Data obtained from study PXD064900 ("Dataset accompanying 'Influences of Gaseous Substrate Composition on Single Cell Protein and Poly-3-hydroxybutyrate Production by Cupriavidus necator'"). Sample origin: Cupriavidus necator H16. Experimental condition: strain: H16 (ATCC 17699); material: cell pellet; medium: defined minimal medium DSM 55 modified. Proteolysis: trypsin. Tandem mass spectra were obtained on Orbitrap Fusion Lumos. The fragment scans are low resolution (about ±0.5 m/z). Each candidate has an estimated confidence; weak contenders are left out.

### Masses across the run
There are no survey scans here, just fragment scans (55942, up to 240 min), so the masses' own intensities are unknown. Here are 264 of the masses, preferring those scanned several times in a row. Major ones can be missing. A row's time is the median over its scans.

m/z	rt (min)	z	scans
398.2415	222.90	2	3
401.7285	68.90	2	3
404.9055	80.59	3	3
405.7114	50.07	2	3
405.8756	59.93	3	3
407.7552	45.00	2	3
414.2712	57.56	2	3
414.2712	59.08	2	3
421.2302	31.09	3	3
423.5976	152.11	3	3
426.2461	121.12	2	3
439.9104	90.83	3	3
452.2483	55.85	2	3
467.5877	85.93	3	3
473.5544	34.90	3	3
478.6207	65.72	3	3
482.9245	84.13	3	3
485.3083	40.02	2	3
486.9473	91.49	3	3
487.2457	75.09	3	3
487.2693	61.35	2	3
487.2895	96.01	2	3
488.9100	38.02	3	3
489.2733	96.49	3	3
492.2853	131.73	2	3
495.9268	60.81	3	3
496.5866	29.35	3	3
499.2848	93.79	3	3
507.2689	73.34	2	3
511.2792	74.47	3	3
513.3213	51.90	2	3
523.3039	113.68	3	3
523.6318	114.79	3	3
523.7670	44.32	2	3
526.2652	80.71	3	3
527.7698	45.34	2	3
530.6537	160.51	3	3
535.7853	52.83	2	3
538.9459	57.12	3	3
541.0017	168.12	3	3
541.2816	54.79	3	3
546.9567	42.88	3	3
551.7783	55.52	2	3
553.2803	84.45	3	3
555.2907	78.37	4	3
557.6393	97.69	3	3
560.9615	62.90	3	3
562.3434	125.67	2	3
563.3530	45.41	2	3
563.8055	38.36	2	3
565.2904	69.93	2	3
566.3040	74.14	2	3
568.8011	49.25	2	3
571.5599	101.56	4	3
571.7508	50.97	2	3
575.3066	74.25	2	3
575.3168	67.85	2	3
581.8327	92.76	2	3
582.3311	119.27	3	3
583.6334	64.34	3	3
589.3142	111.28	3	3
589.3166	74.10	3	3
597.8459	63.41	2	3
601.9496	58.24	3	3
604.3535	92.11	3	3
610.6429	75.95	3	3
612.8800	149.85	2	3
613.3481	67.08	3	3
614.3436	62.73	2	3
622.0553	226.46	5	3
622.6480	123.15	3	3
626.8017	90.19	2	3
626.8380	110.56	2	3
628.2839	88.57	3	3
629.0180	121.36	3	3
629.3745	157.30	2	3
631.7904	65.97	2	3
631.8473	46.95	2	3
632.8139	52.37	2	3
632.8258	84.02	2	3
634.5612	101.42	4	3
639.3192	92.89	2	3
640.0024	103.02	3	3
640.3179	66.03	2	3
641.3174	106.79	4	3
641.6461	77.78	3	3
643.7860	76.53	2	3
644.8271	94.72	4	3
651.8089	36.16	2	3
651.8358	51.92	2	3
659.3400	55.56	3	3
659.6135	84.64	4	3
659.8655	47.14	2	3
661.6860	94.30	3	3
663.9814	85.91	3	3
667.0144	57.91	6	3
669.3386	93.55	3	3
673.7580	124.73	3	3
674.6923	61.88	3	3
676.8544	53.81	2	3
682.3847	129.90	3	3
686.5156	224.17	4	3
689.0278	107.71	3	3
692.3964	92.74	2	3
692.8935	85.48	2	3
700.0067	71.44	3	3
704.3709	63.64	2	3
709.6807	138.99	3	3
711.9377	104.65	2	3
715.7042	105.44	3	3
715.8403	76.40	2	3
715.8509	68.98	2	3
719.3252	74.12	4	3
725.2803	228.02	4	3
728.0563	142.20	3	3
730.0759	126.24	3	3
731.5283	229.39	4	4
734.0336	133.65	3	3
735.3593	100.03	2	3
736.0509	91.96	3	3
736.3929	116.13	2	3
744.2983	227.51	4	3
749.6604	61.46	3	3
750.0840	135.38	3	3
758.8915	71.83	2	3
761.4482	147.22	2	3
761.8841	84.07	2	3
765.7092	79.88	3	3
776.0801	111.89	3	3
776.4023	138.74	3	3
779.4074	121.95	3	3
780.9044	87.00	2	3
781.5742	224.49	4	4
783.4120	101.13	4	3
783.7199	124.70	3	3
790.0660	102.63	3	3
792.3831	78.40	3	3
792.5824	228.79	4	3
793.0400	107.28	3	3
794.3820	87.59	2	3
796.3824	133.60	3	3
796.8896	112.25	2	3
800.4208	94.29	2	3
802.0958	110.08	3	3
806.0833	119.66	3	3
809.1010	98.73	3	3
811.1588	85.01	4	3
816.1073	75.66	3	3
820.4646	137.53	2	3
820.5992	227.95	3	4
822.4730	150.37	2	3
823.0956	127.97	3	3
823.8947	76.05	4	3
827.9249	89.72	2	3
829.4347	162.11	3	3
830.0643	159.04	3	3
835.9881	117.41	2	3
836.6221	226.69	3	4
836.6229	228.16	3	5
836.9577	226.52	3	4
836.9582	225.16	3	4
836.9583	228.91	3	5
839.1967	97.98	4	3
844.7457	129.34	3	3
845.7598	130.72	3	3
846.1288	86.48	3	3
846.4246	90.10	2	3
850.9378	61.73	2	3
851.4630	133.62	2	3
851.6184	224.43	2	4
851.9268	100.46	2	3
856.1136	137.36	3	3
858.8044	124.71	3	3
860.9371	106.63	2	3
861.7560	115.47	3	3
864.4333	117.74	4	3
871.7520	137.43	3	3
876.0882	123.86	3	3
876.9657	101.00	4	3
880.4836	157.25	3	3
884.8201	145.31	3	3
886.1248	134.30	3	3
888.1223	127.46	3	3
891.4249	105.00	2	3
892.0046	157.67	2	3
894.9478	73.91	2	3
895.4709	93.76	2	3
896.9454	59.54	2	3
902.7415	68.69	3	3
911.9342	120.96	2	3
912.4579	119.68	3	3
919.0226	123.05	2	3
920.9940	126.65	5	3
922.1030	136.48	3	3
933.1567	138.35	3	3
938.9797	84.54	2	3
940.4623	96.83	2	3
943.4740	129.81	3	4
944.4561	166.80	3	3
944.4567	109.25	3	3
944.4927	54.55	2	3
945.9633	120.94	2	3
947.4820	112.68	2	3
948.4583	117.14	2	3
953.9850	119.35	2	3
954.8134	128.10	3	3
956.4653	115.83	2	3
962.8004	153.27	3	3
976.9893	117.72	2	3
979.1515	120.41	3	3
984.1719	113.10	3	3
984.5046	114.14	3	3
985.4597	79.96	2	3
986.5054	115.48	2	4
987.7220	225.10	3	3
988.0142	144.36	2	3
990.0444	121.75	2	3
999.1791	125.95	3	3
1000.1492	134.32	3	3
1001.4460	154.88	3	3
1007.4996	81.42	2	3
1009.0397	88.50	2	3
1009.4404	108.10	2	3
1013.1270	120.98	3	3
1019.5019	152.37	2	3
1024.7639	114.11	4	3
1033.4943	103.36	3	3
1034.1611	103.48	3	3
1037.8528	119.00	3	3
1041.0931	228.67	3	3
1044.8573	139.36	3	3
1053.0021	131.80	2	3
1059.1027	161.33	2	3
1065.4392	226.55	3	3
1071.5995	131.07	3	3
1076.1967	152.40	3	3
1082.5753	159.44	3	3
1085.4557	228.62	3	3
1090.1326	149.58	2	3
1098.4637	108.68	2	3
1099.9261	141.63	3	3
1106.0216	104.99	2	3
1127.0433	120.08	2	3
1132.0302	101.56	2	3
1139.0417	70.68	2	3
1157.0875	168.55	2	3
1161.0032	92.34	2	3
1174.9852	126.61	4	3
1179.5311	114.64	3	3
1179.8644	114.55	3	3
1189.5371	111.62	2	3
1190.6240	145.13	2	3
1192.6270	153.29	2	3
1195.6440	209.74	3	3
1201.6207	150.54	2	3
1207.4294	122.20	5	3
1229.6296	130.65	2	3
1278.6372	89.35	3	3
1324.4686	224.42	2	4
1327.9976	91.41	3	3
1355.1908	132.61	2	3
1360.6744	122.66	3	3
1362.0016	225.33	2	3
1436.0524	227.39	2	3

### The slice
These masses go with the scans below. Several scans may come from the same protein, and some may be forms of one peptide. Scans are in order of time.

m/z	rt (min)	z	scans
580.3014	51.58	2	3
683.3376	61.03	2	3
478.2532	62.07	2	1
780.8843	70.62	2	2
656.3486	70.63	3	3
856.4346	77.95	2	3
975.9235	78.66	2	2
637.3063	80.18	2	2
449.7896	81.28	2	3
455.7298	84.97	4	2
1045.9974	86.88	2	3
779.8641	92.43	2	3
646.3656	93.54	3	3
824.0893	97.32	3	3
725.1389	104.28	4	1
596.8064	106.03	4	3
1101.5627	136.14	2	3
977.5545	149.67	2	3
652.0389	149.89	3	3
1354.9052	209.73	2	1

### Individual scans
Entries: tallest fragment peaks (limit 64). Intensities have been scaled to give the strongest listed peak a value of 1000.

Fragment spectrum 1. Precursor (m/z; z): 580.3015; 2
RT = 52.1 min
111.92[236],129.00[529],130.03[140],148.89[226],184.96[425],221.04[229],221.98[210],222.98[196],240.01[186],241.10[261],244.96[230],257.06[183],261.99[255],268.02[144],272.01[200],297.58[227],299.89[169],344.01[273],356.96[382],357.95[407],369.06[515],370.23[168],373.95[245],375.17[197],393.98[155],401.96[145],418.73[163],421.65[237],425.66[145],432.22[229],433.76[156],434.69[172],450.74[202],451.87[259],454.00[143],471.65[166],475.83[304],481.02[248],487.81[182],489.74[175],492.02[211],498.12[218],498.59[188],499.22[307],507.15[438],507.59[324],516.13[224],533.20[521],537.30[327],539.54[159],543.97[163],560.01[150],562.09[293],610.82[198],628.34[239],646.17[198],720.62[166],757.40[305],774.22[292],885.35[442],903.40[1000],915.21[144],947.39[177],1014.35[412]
Assigned peaks: {"261.99": "y2 +DK", "375.17": "y3 +I", "432.22": "y4 +G", "533.20": "y5 +T", "646.17": "y6 +L", "774.22": "y7 +Q", "903.40": "y8 +E", "129.00": "b2 +GA", "257.06": "b3 +Q", "628.34": "y6-H2O", "240.01": "b3-NH3", "369.06": "b4-NH3", "516.13": "y9++ or y5-NH3", "370.23": "b4-NH3 isotope"}
Shortlist: {"GAQEQLTGIDK": "confident"}
Source protein: Outer membrane protein assembly factor BamC (bamC, Q0KCC5)

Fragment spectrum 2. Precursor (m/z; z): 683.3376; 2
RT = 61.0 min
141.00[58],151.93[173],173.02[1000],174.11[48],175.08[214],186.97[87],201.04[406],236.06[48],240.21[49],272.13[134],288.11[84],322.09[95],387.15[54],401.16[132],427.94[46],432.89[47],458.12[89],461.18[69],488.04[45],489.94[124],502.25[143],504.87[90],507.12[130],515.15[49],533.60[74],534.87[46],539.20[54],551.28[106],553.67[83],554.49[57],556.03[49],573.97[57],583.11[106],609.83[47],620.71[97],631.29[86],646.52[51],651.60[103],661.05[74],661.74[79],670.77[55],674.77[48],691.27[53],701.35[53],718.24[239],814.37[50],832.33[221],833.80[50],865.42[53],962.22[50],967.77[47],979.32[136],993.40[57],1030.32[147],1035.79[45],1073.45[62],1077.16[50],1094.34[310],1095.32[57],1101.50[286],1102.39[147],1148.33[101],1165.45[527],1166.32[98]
Assigned peaks: {"175.08": "y1 +R", "288.11": "y2 +L", "401.16": "y3 +I", "502.25": "y4 +T", "631.29": "y5 +E", "718.24": "y6 +S", "832.33": "y7 +N", "979.32": "y8 +M(+15.99)", "1094.34": "y9 +D", "1165.45": "y10 +A", "583.11": "y10++", "201.04": "b2 +TV", "272.13": "b3 +A", "387.15": "b4 +D", "701.35": "y6-NH3", "814.37": "y7-H2O", "1148.33": "y10-NH3", "173.02": "a2", "1095.32": "y9 isotope", "1166.32": "y10 isotope"}
Shortlist: {"TVADM(+15.99)NSETILR": "confident"}
Source protein: 4-hydroxy-tetrahydrodipicolinate synthase (dapA, Q0KCC6)

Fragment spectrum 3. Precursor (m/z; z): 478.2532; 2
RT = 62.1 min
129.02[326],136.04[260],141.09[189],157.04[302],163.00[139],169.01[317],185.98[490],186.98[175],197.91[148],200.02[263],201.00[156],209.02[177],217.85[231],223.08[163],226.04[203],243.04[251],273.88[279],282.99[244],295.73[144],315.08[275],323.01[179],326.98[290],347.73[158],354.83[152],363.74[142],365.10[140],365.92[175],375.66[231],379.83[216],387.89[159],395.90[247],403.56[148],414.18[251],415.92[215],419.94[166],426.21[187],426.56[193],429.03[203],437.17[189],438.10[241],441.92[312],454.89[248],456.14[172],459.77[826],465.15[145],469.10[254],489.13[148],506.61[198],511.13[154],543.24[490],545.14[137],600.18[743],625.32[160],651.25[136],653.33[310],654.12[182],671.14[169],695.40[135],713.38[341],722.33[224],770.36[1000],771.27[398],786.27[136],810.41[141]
Assigned peaks: {"437.17": "y3 +YVR", "600.18": "y4 +Y", "713.38": "y5 +L", "770.36": "y6 +G", "185.98": "b2 +GQ", "243.04": "b3 +G", "157.04": "y1-H2O", "169.01": "b2-NH3", "226.04": "b3-NH3", "469.10": "prec-H2O++", "136.04": "imm Y", "771.27": "y6 isotope"}
Shortlist: {"GQGLYYVR": "confident"}
Source protein: Outer membrane protein assembly factor BamC (bamC, Q0KCC5)

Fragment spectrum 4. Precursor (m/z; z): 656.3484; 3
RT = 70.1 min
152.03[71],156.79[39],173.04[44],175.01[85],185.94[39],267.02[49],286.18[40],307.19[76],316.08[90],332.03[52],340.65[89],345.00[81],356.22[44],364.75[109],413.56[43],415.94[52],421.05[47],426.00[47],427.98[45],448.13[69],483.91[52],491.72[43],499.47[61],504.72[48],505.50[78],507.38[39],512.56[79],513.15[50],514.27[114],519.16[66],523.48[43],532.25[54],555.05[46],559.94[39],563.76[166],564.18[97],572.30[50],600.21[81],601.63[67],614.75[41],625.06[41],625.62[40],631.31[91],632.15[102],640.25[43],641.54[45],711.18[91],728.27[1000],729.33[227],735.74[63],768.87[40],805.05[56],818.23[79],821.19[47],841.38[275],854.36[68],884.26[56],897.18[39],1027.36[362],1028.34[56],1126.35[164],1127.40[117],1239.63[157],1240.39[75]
Assigned peaks: {"175.01": "y1 +R", "345.00": "y3 +GI", "173.04": "y3++", "631.31": "y6 +SAQ", "316.08": "y6++", "728.27": "y7 +P", "364.75": "y7++", "841.38": "y8 +L", "513.15": "b4", "600.21": "b5 +S", "1027.36": "b9", "514.27": "b9++", "1126.35": "b10 +V", "563.76": "b10++", "1239.63": "b11 +L", "729.33": "y7 isotope", "1028.34": "b9 isotope", "1127.40": "b10 isotope"}
Shortlist: {"VREQSPSENVLPSAQGIR": "fairly confident"}
Source protein: Outer membrane protein assembly factor BamC (bamC, Q0KCC5)

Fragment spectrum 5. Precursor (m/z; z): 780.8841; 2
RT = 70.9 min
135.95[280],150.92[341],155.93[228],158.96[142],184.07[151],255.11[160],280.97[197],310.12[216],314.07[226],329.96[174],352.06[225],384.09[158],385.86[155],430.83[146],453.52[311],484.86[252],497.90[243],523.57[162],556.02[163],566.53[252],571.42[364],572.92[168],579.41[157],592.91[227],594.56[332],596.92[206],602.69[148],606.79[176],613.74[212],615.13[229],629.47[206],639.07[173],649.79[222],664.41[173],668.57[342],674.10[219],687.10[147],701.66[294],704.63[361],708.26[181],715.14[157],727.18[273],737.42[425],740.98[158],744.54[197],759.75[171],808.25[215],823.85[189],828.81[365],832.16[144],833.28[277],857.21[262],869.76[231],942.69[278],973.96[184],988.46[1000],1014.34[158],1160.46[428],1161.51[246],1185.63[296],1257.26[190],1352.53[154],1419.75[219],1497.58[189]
Assigned peaks: {"988.46": "y10", "1160.46": "y12 +GD", "737.42": "y16++", "329.96": "b4", "674.10": "b8", "184.07": "b3-H2O", "384.09": "b5-NH3", "556.02": "b7-NH3", "727.18": "b9-H2O", "1161.51": "y12 isotope"}
Shortlist: {"SGGQAGDTATLALADGR": "fairly confident"}
Source protein: Alanyl-tRNA editing protein (H16_A2657, Q0K8D4)

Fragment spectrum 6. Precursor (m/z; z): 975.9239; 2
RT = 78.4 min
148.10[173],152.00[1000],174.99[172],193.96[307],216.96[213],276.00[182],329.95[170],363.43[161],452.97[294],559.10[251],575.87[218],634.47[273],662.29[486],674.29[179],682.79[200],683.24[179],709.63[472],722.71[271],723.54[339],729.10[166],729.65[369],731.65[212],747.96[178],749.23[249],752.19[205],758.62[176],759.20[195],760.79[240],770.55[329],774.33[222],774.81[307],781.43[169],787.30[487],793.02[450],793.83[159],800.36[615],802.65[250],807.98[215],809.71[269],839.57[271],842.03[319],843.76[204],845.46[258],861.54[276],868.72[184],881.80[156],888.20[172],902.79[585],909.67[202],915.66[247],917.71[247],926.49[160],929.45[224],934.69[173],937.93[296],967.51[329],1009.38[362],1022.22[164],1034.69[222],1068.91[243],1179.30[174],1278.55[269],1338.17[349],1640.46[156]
Assigned peaks: nothing assigned
Shortlist: none found

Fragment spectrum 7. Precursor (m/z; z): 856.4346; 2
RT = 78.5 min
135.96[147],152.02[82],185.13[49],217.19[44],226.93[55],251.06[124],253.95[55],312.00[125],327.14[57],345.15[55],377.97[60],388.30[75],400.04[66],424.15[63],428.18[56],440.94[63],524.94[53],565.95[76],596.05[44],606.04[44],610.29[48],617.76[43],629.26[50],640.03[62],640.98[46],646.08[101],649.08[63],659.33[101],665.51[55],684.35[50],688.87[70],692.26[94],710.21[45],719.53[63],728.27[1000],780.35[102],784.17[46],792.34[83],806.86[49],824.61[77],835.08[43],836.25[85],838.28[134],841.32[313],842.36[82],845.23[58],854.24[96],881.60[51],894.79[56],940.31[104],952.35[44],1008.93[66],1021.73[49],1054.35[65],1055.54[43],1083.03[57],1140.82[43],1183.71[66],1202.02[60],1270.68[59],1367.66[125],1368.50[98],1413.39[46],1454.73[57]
Assigned peaks: {"728.27": "y7", "841.32": "y8 +L", "940.31": "y9 +V", "1183.71": "y11 +EN", "1270.68": "y12 +S", "1367.66": "y13 +P", "1454.73": "y14 +S", "792.34": "y15++ +Q", "424.15": "b4-H2O", "640.03": "b6-H2O", "854.24": "b8-NH3", "842.36": "y8 isotope", "1368.50": "y13 isotope"}
Shortlist: {"EQSPSENVLPSAQGIR": "confident"}
Source protein: Outer membrane protein assembly factor BamC (bamC, Q0KCC5)

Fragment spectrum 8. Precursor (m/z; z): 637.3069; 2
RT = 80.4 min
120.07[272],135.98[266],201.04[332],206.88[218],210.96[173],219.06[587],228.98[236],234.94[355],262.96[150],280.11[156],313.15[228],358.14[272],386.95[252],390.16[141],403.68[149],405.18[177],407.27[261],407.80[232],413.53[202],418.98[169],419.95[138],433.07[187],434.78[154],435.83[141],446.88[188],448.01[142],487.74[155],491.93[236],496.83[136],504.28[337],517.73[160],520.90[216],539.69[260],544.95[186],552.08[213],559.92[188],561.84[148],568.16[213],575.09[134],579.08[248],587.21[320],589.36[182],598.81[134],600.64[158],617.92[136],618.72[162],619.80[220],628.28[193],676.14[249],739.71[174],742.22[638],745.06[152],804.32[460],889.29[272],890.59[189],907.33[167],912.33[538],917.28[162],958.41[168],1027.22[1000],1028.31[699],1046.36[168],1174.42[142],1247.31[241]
Assigned peaks: {"579.08": "y5", "742.22": "y6 +Y", "912.33": "y8 +GL", "1027.22": "y9 +D", "1174.42": "y10 +F", "418.98": "b4", "228.98": "b2-H2O", "219.06": "a2", "628.28": "prec-H2O++", "120.07": "imm F", "135.98": "imm Y", "1028.31": "y9 isotope"}
Shortlist: {"VFDGLYSTSER": "confident"}
Source protein: Outer membrane protein assembly factor BamC (bamC, Q0KCC5)

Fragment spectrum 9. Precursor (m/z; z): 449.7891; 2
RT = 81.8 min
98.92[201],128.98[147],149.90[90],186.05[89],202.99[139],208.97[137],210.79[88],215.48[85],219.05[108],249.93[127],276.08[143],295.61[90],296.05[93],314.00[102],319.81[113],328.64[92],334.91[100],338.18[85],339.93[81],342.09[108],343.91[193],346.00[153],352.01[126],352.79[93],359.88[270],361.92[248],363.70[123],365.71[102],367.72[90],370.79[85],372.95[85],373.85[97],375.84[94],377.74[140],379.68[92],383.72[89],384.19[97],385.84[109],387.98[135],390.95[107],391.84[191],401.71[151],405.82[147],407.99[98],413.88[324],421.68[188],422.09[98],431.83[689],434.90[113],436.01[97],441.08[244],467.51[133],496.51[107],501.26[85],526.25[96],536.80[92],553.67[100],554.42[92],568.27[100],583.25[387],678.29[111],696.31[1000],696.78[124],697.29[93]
Assigned peaks: {"202.99": "y2 +LA", "372.95": "y4 +GL", "384.19": "b4", "526.25": "b6 +AA", "583.25": "b7 +G", "696.31": "b8 +L", "296.05": "b3-NH3", "678.29": "b8-H2O"}
Shortlist: {"KALAAAGLLA": "fairly confident"}
Source protein: 4-hydroxy-tetrahydrodipicolinate synthase (dapA, Q0KCC6)

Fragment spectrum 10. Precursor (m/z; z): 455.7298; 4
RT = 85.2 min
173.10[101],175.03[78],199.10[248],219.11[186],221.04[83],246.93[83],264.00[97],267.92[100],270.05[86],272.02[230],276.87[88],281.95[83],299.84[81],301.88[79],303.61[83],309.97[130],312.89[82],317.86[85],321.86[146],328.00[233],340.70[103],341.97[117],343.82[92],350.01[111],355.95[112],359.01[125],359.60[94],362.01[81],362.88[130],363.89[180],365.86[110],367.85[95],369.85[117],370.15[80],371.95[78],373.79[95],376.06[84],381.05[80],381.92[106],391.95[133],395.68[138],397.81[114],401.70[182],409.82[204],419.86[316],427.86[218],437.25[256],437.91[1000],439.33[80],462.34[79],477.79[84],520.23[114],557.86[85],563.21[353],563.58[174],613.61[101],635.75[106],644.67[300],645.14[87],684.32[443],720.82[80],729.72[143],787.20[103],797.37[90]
Assigned peaks: {"175.03": "y1 +R", "563.21": "y9++", "645.14": "y10++ +Y", "391.95": "b7++", "720.82": "y12-H2O++", "219.11": "a2"}
Shortlist: {"VFDGLYSTSERDKFR": "confident"}
Source protein: Outer membrane protein assembly factor BamC (bamC, Q0KCC5)

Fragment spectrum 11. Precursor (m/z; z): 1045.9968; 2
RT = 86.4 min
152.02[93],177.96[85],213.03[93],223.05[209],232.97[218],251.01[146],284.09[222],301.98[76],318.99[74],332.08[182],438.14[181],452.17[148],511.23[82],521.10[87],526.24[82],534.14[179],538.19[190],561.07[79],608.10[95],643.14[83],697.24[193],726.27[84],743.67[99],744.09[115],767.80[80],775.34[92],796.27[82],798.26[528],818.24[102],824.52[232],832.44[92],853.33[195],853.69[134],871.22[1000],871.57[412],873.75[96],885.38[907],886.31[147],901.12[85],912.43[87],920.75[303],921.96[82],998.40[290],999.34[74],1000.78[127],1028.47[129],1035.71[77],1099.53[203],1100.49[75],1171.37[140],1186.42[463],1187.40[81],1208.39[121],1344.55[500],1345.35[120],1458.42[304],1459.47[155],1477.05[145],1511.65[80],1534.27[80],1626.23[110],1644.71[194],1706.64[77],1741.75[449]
Assigned peaks: {"318.99": "y3 +ATK", "534.14": "y5 +SQ", "697.24": "y6 +Y", "798.26": "y7 +T", "885.38": "y8 +S", "998.40": "y9 +L", "1099.53": "y10 +T", "1186.42": "y11 +S", "1344.55": "y13 +GT", "1458.42": "y14 +N", "1644.71": "y16 +DA", "1741.75": "y17 +P", "871.22": "y17++", "920.75": "y18++ +V", "251.01": "b2 +YS", "301.98": "y3-NH3", "1511.65": "y15-H2O", "232.97": "b2-H2O", "332.08": "b3-H2O", "223.05": "a2", "886.31": "y8 isotope", "999.34": "y9 isotope", "1100.49": "y10 isotope", "1187.40": "y11 isotope", "1345.35": "y13 isotope", "1459.47": "y14 isotope"}
Shortlist: {"YSVPDANGTSTLSTYSQATK": "confident"}
Source protein: Outer membrane protein assembly factor BamC (bamC, Q0KCC5)

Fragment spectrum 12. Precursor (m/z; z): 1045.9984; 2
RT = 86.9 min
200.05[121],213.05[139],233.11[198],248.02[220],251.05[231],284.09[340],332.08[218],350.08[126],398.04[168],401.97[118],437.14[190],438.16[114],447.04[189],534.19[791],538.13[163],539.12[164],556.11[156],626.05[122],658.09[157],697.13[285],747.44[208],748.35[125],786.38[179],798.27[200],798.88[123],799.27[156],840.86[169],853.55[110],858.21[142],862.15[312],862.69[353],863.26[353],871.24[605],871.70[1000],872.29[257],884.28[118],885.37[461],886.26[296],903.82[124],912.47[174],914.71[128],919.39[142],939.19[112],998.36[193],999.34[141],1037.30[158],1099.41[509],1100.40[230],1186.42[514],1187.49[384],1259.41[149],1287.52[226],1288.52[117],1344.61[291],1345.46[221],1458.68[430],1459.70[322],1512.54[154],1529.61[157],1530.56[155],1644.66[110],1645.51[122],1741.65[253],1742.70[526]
The same precursor as scan 11. Shared peaks include that scan's y8, y9, y10, y11, y13, y14, y17 and y17++.
Assigned peaks: {"248.02": "y2 +TK", "534.19": "y5 +SQA", "697.13": "y6 +Y", "798.27": "y7 +T", "885.37": "y8 +S", "998.36": "y9 +L", "1099.41": "y10 +T", "1186.42": "y11 +S", "1287.52": "y12 +T", "1344.61": "y13 +G", "1458.68": "y14 +N", "1529.61": "y15 +A", "1741.65": "y17 +PD", "871.70": "y17++", "251.05": "b2 +YS", "350.08": "b3 +V", "747.44": "b7", "1512.54": "y15-NH3", "233.11": "b2-H2O", "332.08": "b3-H2O", "786.38": "b8-H2O", "447.04": "b4 or y4", "1644.66": "y16 or b16", "748.35": "b7 isotope", "886.26": "y8 isotope", "999.34": "y9 isotope", "1100.40": "y10 isotope", "1187.49": "y11 isotope", "1288.52": "y12 isotope", "1345.46": "y13 isotope", "1459.70": "y14 isotope", "1530.56": "y15 isotope"}
Shortlist: {"YSVPDANGTSTLSTYSQATK": "confident"}
Source protein: Outer membrane protein assembly factor BamC (bamC, Q0KCC5)

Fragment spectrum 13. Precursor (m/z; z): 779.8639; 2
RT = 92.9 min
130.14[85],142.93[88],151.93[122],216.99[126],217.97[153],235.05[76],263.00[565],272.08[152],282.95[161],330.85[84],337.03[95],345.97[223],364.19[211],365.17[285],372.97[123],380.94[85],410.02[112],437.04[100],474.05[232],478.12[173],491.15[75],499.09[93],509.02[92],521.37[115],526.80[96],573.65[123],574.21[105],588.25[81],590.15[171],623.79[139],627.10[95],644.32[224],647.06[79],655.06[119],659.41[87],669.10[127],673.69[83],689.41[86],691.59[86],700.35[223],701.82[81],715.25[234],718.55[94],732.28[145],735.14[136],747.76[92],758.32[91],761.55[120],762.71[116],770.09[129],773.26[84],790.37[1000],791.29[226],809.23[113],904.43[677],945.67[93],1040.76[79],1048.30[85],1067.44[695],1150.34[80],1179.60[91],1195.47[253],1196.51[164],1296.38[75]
Assigned peaks: {"217.97": "y2 +AK", "365.17": "y3 +F", "478.12": "y4 +I", "790.37": "y7 +PTN", "904.43": "y8 +N", "1067.44": "y9 +Y", "1195.47": "y10 +Q", "263.00": "b2 +M(+15.99)D", "364.19": "b3 +T", "655.06": "b5 +QY", "574.21": "y5-H2O", "345.97": "b3-H2O", "474.05": "b4-H2O", "235.05": "a2", "627.10": "a5", "791.29": "y7 isotope", "1196.51": "y10 isotope"}
Shortlist: {"M(+15.99)DTQYNPTNIFAK": "confident"}
Source protein: Diadenosine tetraphosphate (Ap4A) hydrolase (H16_A0281, Q0KEY9)

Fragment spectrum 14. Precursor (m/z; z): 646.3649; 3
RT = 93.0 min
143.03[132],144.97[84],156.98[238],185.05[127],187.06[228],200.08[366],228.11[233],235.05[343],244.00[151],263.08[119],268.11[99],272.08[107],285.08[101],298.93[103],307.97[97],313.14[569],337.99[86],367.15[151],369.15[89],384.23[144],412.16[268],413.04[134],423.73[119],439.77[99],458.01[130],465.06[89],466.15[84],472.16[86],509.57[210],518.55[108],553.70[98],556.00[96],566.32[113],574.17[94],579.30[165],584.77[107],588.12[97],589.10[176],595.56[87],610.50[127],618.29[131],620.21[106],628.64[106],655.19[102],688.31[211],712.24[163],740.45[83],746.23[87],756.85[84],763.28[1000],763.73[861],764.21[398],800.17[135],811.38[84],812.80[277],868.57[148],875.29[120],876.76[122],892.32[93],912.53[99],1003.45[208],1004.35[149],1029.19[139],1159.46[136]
Assigned peaks: {"574.17": "y5", "746.23": "y7 +AT", "875.29": "y8 +E", "1003.45": "y9 +K", "1159.46": "y11 +GV", "763.28": "y15++", "509.57": "y15+++", "912.53": "y18++ +AQV", "185.05": "b2 +LA", "313.14": "b3 +Q", "412.16": "b4 +V", "566.32": "b6 +PG", "272.08": "y2-H2O", "285.08": "a3", "384.23": "a4", "1004.35": "y9 isotope"}
Shortlist: {"LAQVPGIVGVKEATGNIDR": "confident"}
Source protein: 4-hydroxy-tetrahydrodipicolinate synthase (dapA, Q0KCC6)

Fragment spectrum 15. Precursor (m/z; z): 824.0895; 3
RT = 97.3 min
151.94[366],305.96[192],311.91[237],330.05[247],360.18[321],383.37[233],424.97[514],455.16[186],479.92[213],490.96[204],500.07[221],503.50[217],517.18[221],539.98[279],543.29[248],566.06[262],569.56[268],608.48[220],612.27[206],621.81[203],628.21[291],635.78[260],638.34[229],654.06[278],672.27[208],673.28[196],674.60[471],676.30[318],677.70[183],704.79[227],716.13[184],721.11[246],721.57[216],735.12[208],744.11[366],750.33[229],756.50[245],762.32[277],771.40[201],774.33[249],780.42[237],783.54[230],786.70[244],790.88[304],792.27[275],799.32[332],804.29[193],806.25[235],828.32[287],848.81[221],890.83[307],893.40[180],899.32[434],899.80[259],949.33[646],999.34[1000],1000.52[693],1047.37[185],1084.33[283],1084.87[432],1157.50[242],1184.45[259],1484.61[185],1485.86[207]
Assigned peaks: {"1184.45": "y11", "628.21": "y12++ +A", "1484.61": "y14 +ND", "799.32": "y15++ +L", "848.81": "y16++ +V", "899.32": "y17++ +T", "949.33": "y18++ +V", "774.33": "b9", "608.48": "b13++", "672.27": "b15++ +AG", "151.94": "y2++ or b4++", "360.18": "y3 or b5", "756.50": "b9-H2O or y7-NH3", "999.34": "y9 or b21++", "1084.33": "b23++ or y21++"}
Shortlist: {"GTGSGTLVTVLNDAGQPENGEIGKR": "confident"}
Source protein: Outer membrane protein assembly factor BamC (bamC, Q0KCC5)

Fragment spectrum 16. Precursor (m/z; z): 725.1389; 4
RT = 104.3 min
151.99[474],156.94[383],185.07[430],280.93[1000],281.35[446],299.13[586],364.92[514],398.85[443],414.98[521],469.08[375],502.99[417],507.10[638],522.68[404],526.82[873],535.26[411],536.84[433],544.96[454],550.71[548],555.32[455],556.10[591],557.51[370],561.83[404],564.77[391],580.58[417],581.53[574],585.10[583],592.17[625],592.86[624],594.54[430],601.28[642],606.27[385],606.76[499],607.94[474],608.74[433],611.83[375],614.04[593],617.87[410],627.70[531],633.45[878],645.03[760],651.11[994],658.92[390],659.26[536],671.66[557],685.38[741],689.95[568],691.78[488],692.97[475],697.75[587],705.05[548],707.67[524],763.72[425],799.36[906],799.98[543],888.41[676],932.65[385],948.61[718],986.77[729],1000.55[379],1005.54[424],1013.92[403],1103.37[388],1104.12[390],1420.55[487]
Assigned peaks: {"659.26": "y6", "799.36": "y15++", "1005.54": "y19++", "888.41": "b10", "651.11": "b14++", "707.67": "b15++ +L"}
Shortlist: {"VSLKGTGSGTLVTVLNDAGQPENGEIGKR": "fairly confident"}
Source protein: Outer membrane protein assembly factor BamC (bamC, Q0KCC5)

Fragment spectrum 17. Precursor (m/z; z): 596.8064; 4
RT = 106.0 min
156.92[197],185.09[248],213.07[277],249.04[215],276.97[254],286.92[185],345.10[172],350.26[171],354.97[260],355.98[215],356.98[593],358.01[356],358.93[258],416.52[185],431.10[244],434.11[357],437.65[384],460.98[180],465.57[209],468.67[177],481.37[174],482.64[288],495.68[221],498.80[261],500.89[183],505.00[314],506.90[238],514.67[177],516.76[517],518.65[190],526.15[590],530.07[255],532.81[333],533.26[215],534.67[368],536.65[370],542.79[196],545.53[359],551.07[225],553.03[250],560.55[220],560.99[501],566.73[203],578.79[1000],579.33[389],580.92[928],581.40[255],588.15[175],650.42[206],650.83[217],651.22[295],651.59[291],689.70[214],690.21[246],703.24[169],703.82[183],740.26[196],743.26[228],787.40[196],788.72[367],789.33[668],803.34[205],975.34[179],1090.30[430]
Assigned peaks: {"803.34": "y6", "1090.30": "y9 +SEA", "651.22": "y11++ +PL", "542.79": "b10++", "249.04": "a2", "276.97": "b2 or y4++"}
Shortlist: {"M(+15.99)EGGIRLPLTPLSEANHDYVR": "fairly confident"}
Source protein: 4-hydroxy-tetrahydrodipicolinate synthase (dapA, Q0KCC6)

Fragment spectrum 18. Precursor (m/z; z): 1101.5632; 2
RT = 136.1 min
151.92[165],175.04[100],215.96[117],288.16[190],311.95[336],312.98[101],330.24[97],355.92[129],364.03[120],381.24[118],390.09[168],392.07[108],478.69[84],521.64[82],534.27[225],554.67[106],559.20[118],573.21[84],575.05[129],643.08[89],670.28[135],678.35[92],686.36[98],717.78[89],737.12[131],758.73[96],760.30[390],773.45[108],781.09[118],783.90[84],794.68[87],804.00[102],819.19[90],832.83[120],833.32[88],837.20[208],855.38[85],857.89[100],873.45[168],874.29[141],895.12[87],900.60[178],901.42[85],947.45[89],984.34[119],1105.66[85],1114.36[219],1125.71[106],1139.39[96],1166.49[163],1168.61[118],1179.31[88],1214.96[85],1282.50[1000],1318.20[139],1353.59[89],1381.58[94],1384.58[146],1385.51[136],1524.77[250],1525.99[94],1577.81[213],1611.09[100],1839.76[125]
Assigned peaks: {"175.04": "y1 +R", "534.27": "y4 +PFD", "760.30": "y6 +PE", "873.45": "y7 +L", "1114.36": "y9 +LQ", "1282.50": "y11 +PA", "1353.59": "y12 +A", "1524.77": "y14 +NG", "364.03": "b3 +SYL", "678.35": "b6 +SQV", "855.38": "y7-H2O", "984.34": "y8-NH3", "1168.61": "y10-NH3"}
Shortlist: {"SYLSQVNGAPALQLPEPFDR": "fairly confident"}
Source protein: Outer membrane protein assembly factor BamC (bamC, Q0KCC5)

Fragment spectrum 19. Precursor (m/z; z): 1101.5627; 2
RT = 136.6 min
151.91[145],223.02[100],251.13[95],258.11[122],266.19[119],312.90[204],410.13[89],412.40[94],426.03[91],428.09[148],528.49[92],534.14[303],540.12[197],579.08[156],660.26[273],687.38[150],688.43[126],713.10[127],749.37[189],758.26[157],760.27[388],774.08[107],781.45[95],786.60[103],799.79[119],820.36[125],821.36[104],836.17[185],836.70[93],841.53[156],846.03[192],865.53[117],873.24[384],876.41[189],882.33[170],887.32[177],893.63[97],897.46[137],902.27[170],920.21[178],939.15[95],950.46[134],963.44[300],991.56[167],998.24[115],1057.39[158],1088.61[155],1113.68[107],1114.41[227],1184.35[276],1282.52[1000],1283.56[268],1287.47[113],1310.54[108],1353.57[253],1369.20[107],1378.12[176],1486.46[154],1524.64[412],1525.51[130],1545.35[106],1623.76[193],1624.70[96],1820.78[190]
Same precursor as scan 18. Shared peaks include scan 18's y4, y6, y7, y9, y11, y12 and y14.
Assigned peaks: {"534.14": "y4", "760.27": "y6 +PE", "873.24": "y7 +L", "1114.41": "y9 +LQ", "1282.52": "y11 +PA", "1353.57": "y12 +A", "1524.64": "y14 +NG", "1623.76": "y15 +V", "876.41": "y16++ +Q", "579.08": "b5", "1820.78": "y17-H2O", "660.26": "b6-H2O", "902.27": "b9-H2O", "223.02": "a2", "920.21": "b9 or y17++", "1283.56": "y11 isotope", "1525.51": "y14 isotope", "1624.70": "y15 isotope"}
Shortlist: {"SYLSQVNGAPALQLPEPFDR": "confident"}
Source protein: Outer membrane protein assembly factor BamC (bamC, Q0KCC5)

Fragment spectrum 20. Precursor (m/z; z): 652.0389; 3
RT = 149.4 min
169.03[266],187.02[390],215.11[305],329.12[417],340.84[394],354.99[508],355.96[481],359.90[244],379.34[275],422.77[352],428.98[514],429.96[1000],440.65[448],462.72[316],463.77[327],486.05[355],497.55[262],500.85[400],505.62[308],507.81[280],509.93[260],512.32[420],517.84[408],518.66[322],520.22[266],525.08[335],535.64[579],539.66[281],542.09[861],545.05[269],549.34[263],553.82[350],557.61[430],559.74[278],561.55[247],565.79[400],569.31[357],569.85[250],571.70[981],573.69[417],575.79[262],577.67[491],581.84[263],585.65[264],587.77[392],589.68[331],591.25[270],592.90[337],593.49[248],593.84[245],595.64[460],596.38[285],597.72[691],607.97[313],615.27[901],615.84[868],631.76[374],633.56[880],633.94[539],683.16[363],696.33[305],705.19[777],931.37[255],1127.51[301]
Assigned peaks: {"329.12": "y3 +PGR", "542.09": "y5 +NV", "705.19": "y6 +Y", "931.37": "y8 +LL", "1127.51": "y10 +PV", "215.11": "b2 +TI", "486.05": "b5 +AEA", "462.72": "b9++", "512.32": "b10++ +V", "559.74": "b11-H2O++", "187.02": "a2"}
Shortlist: {"TIAEAVELPVLLYNVPGR": "fairly confident"}
Source protein: 4-hydroxy-tetrahydrodipicolinate synthase (dapA, Q0KCC6)

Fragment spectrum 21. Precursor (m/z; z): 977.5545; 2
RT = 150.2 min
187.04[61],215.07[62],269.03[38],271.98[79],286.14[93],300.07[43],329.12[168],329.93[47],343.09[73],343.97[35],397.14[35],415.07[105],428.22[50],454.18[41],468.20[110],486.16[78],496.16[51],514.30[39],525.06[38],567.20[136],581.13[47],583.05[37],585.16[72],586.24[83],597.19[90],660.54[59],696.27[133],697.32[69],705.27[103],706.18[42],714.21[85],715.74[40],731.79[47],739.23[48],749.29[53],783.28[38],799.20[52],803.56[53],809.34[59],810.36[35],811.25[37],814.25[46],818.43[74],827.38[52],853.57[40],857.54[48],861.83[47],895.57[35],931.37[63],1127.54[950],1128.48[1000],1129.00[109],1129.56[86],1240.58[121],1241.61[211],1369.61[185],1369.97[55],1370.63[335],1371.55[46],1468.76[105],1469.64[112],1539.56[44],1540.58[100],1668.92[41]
The same neutral mass as scan 20, in a different charge state. Recurring here: scan 20's b5, y3, y6, y8 and y10.
Assigned peaks: {"329.12": "y3 +PGR", "428.22": "y4 +V", "705.27": "y6 +YN", "818.43": "y7 +L", "931.37": "y8 +L", "1127.54": "y10 +PV", "1240.58": "y11 +L", "1369.61": "y12 +E", "1468.76": "y13 +V", "1668.92": "y15 +EA", "286.14": "b3 +TIA", "415.07": "b4 +E", "486.16": "b5 +A", "585.16": "b6 +V", "714.21": "b7 +E", "827.38": "b8 +L", "525.06": "y5-NH3", "397.14": "b4-H2O", "468.20": "b5-H2O", "567.20": "b6-H2O", "696.27": "b7-H2O", "809.34": "b8-H2O", "187.04": "a2", "697.32": "b7-H2O isotope", "706.18": "y6 isotope", "810.36": "b8-H2O isotope", "1469.64": "y13 isotope"}
Shortlist: {"TIAEAVELPVLLYNVPGR": "confident"}
Source protein: 4-hydroxy-tetrahydrodipicolinate synthase (dapA, Q0KCC6)

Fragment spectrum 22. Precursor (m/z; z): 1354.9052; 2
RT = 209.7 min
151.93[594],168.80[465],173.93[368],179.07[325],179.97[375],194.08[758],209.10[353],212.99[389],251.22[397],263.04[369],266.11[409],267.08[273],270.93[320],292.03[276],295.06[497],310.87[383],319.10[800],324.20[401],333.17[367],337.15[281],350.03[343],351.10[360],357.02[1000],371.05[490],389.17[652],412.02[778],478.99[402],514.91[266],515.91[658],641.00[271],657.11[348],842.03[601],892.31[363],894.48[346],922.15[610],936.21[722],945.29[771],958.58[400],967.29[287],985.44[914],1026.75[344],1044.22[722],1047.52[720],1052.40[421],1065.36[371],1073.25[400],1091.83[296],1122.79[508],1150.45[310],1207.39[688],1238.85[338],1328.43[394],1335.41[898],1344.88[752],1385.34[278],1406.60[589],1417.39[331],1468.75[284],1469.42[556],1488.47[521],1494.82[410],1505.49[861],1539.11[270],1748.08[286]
Assigned peaks: nothing assigned
Shortlist: unassigned

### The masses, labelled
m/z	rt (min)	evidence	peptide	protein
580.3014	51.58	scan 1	GAQEQLTGIDK	bamC
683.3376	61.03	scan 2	TVADM(+15.99)NSETILR	dapA
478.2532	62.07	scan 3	GQGLYYVR	bamC
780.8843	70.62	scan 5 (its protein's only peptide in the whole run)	SGGQAGDTATLALADGR	Alanyl-tRNA editing protein (Q0K8D4) (rests on one peptide)
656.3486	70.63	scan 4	VREQSPSENVLPSAQGIR	bamC
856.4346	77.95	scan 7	EQSPSENVLPSAQGIR	bamC
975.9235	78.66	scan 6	not assigned	-
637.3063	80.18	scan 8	VFDGLYSTSER	bamC
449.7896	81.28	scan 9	KALAAAGLLA	dapA
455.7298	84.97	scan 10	VFDGLYSTSERDKFR	bamC
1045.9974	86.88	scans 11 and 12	YSVPDANGTSTLSTYSQATK	bamC
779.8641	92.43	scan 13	M(+15.99)DTQYNPTNIFAK	Diadenosine tetraphosphate (Ap4A) hydrolase (Q0KEY9)
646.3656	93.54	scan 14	LAQVPGIVGVKEATGNIDR	dapA
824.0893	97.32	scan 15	GTGSGTLVTVLNDAGQPENGEIGKR	bamC
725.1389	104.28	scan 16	VSLKGTGSGTLVTVLNDAGQPENGEIGKR	bamC
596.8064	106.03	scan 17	M(+15.99)EGGIRLPLTPLSEANHDYVR	dapA
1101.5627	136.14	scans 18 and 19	SYLSQVNGAPALQLPEPFDR	bamC
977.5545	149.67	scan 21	TIAEAVELPVLLYNVPGR	dapA
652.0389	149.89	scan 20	TIAEAVELPVLLYNVPGR	dapA
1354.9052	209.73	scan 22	not assigned	-

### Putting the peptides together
- Scans 1, 3, 4, 7, 8, 10, 11, 12, 15, 16, 18 and 19: 10 peptides of Outer membrane protein assembly factor BamC (bamC, Q0KCC5). These scans cover residues 71-108, 177-191, 210-220, 290-309, 331-338 and 370-398 of its 408 residues.
- Scans 2, 9, 14, 17, 20 and 21: 5 peptides of 4-hydroxy-tetrahydrodipicolinate synthase (dapA, Q0KCC6). These scans cover residues 123-171 and 264-294 of its 294 residues.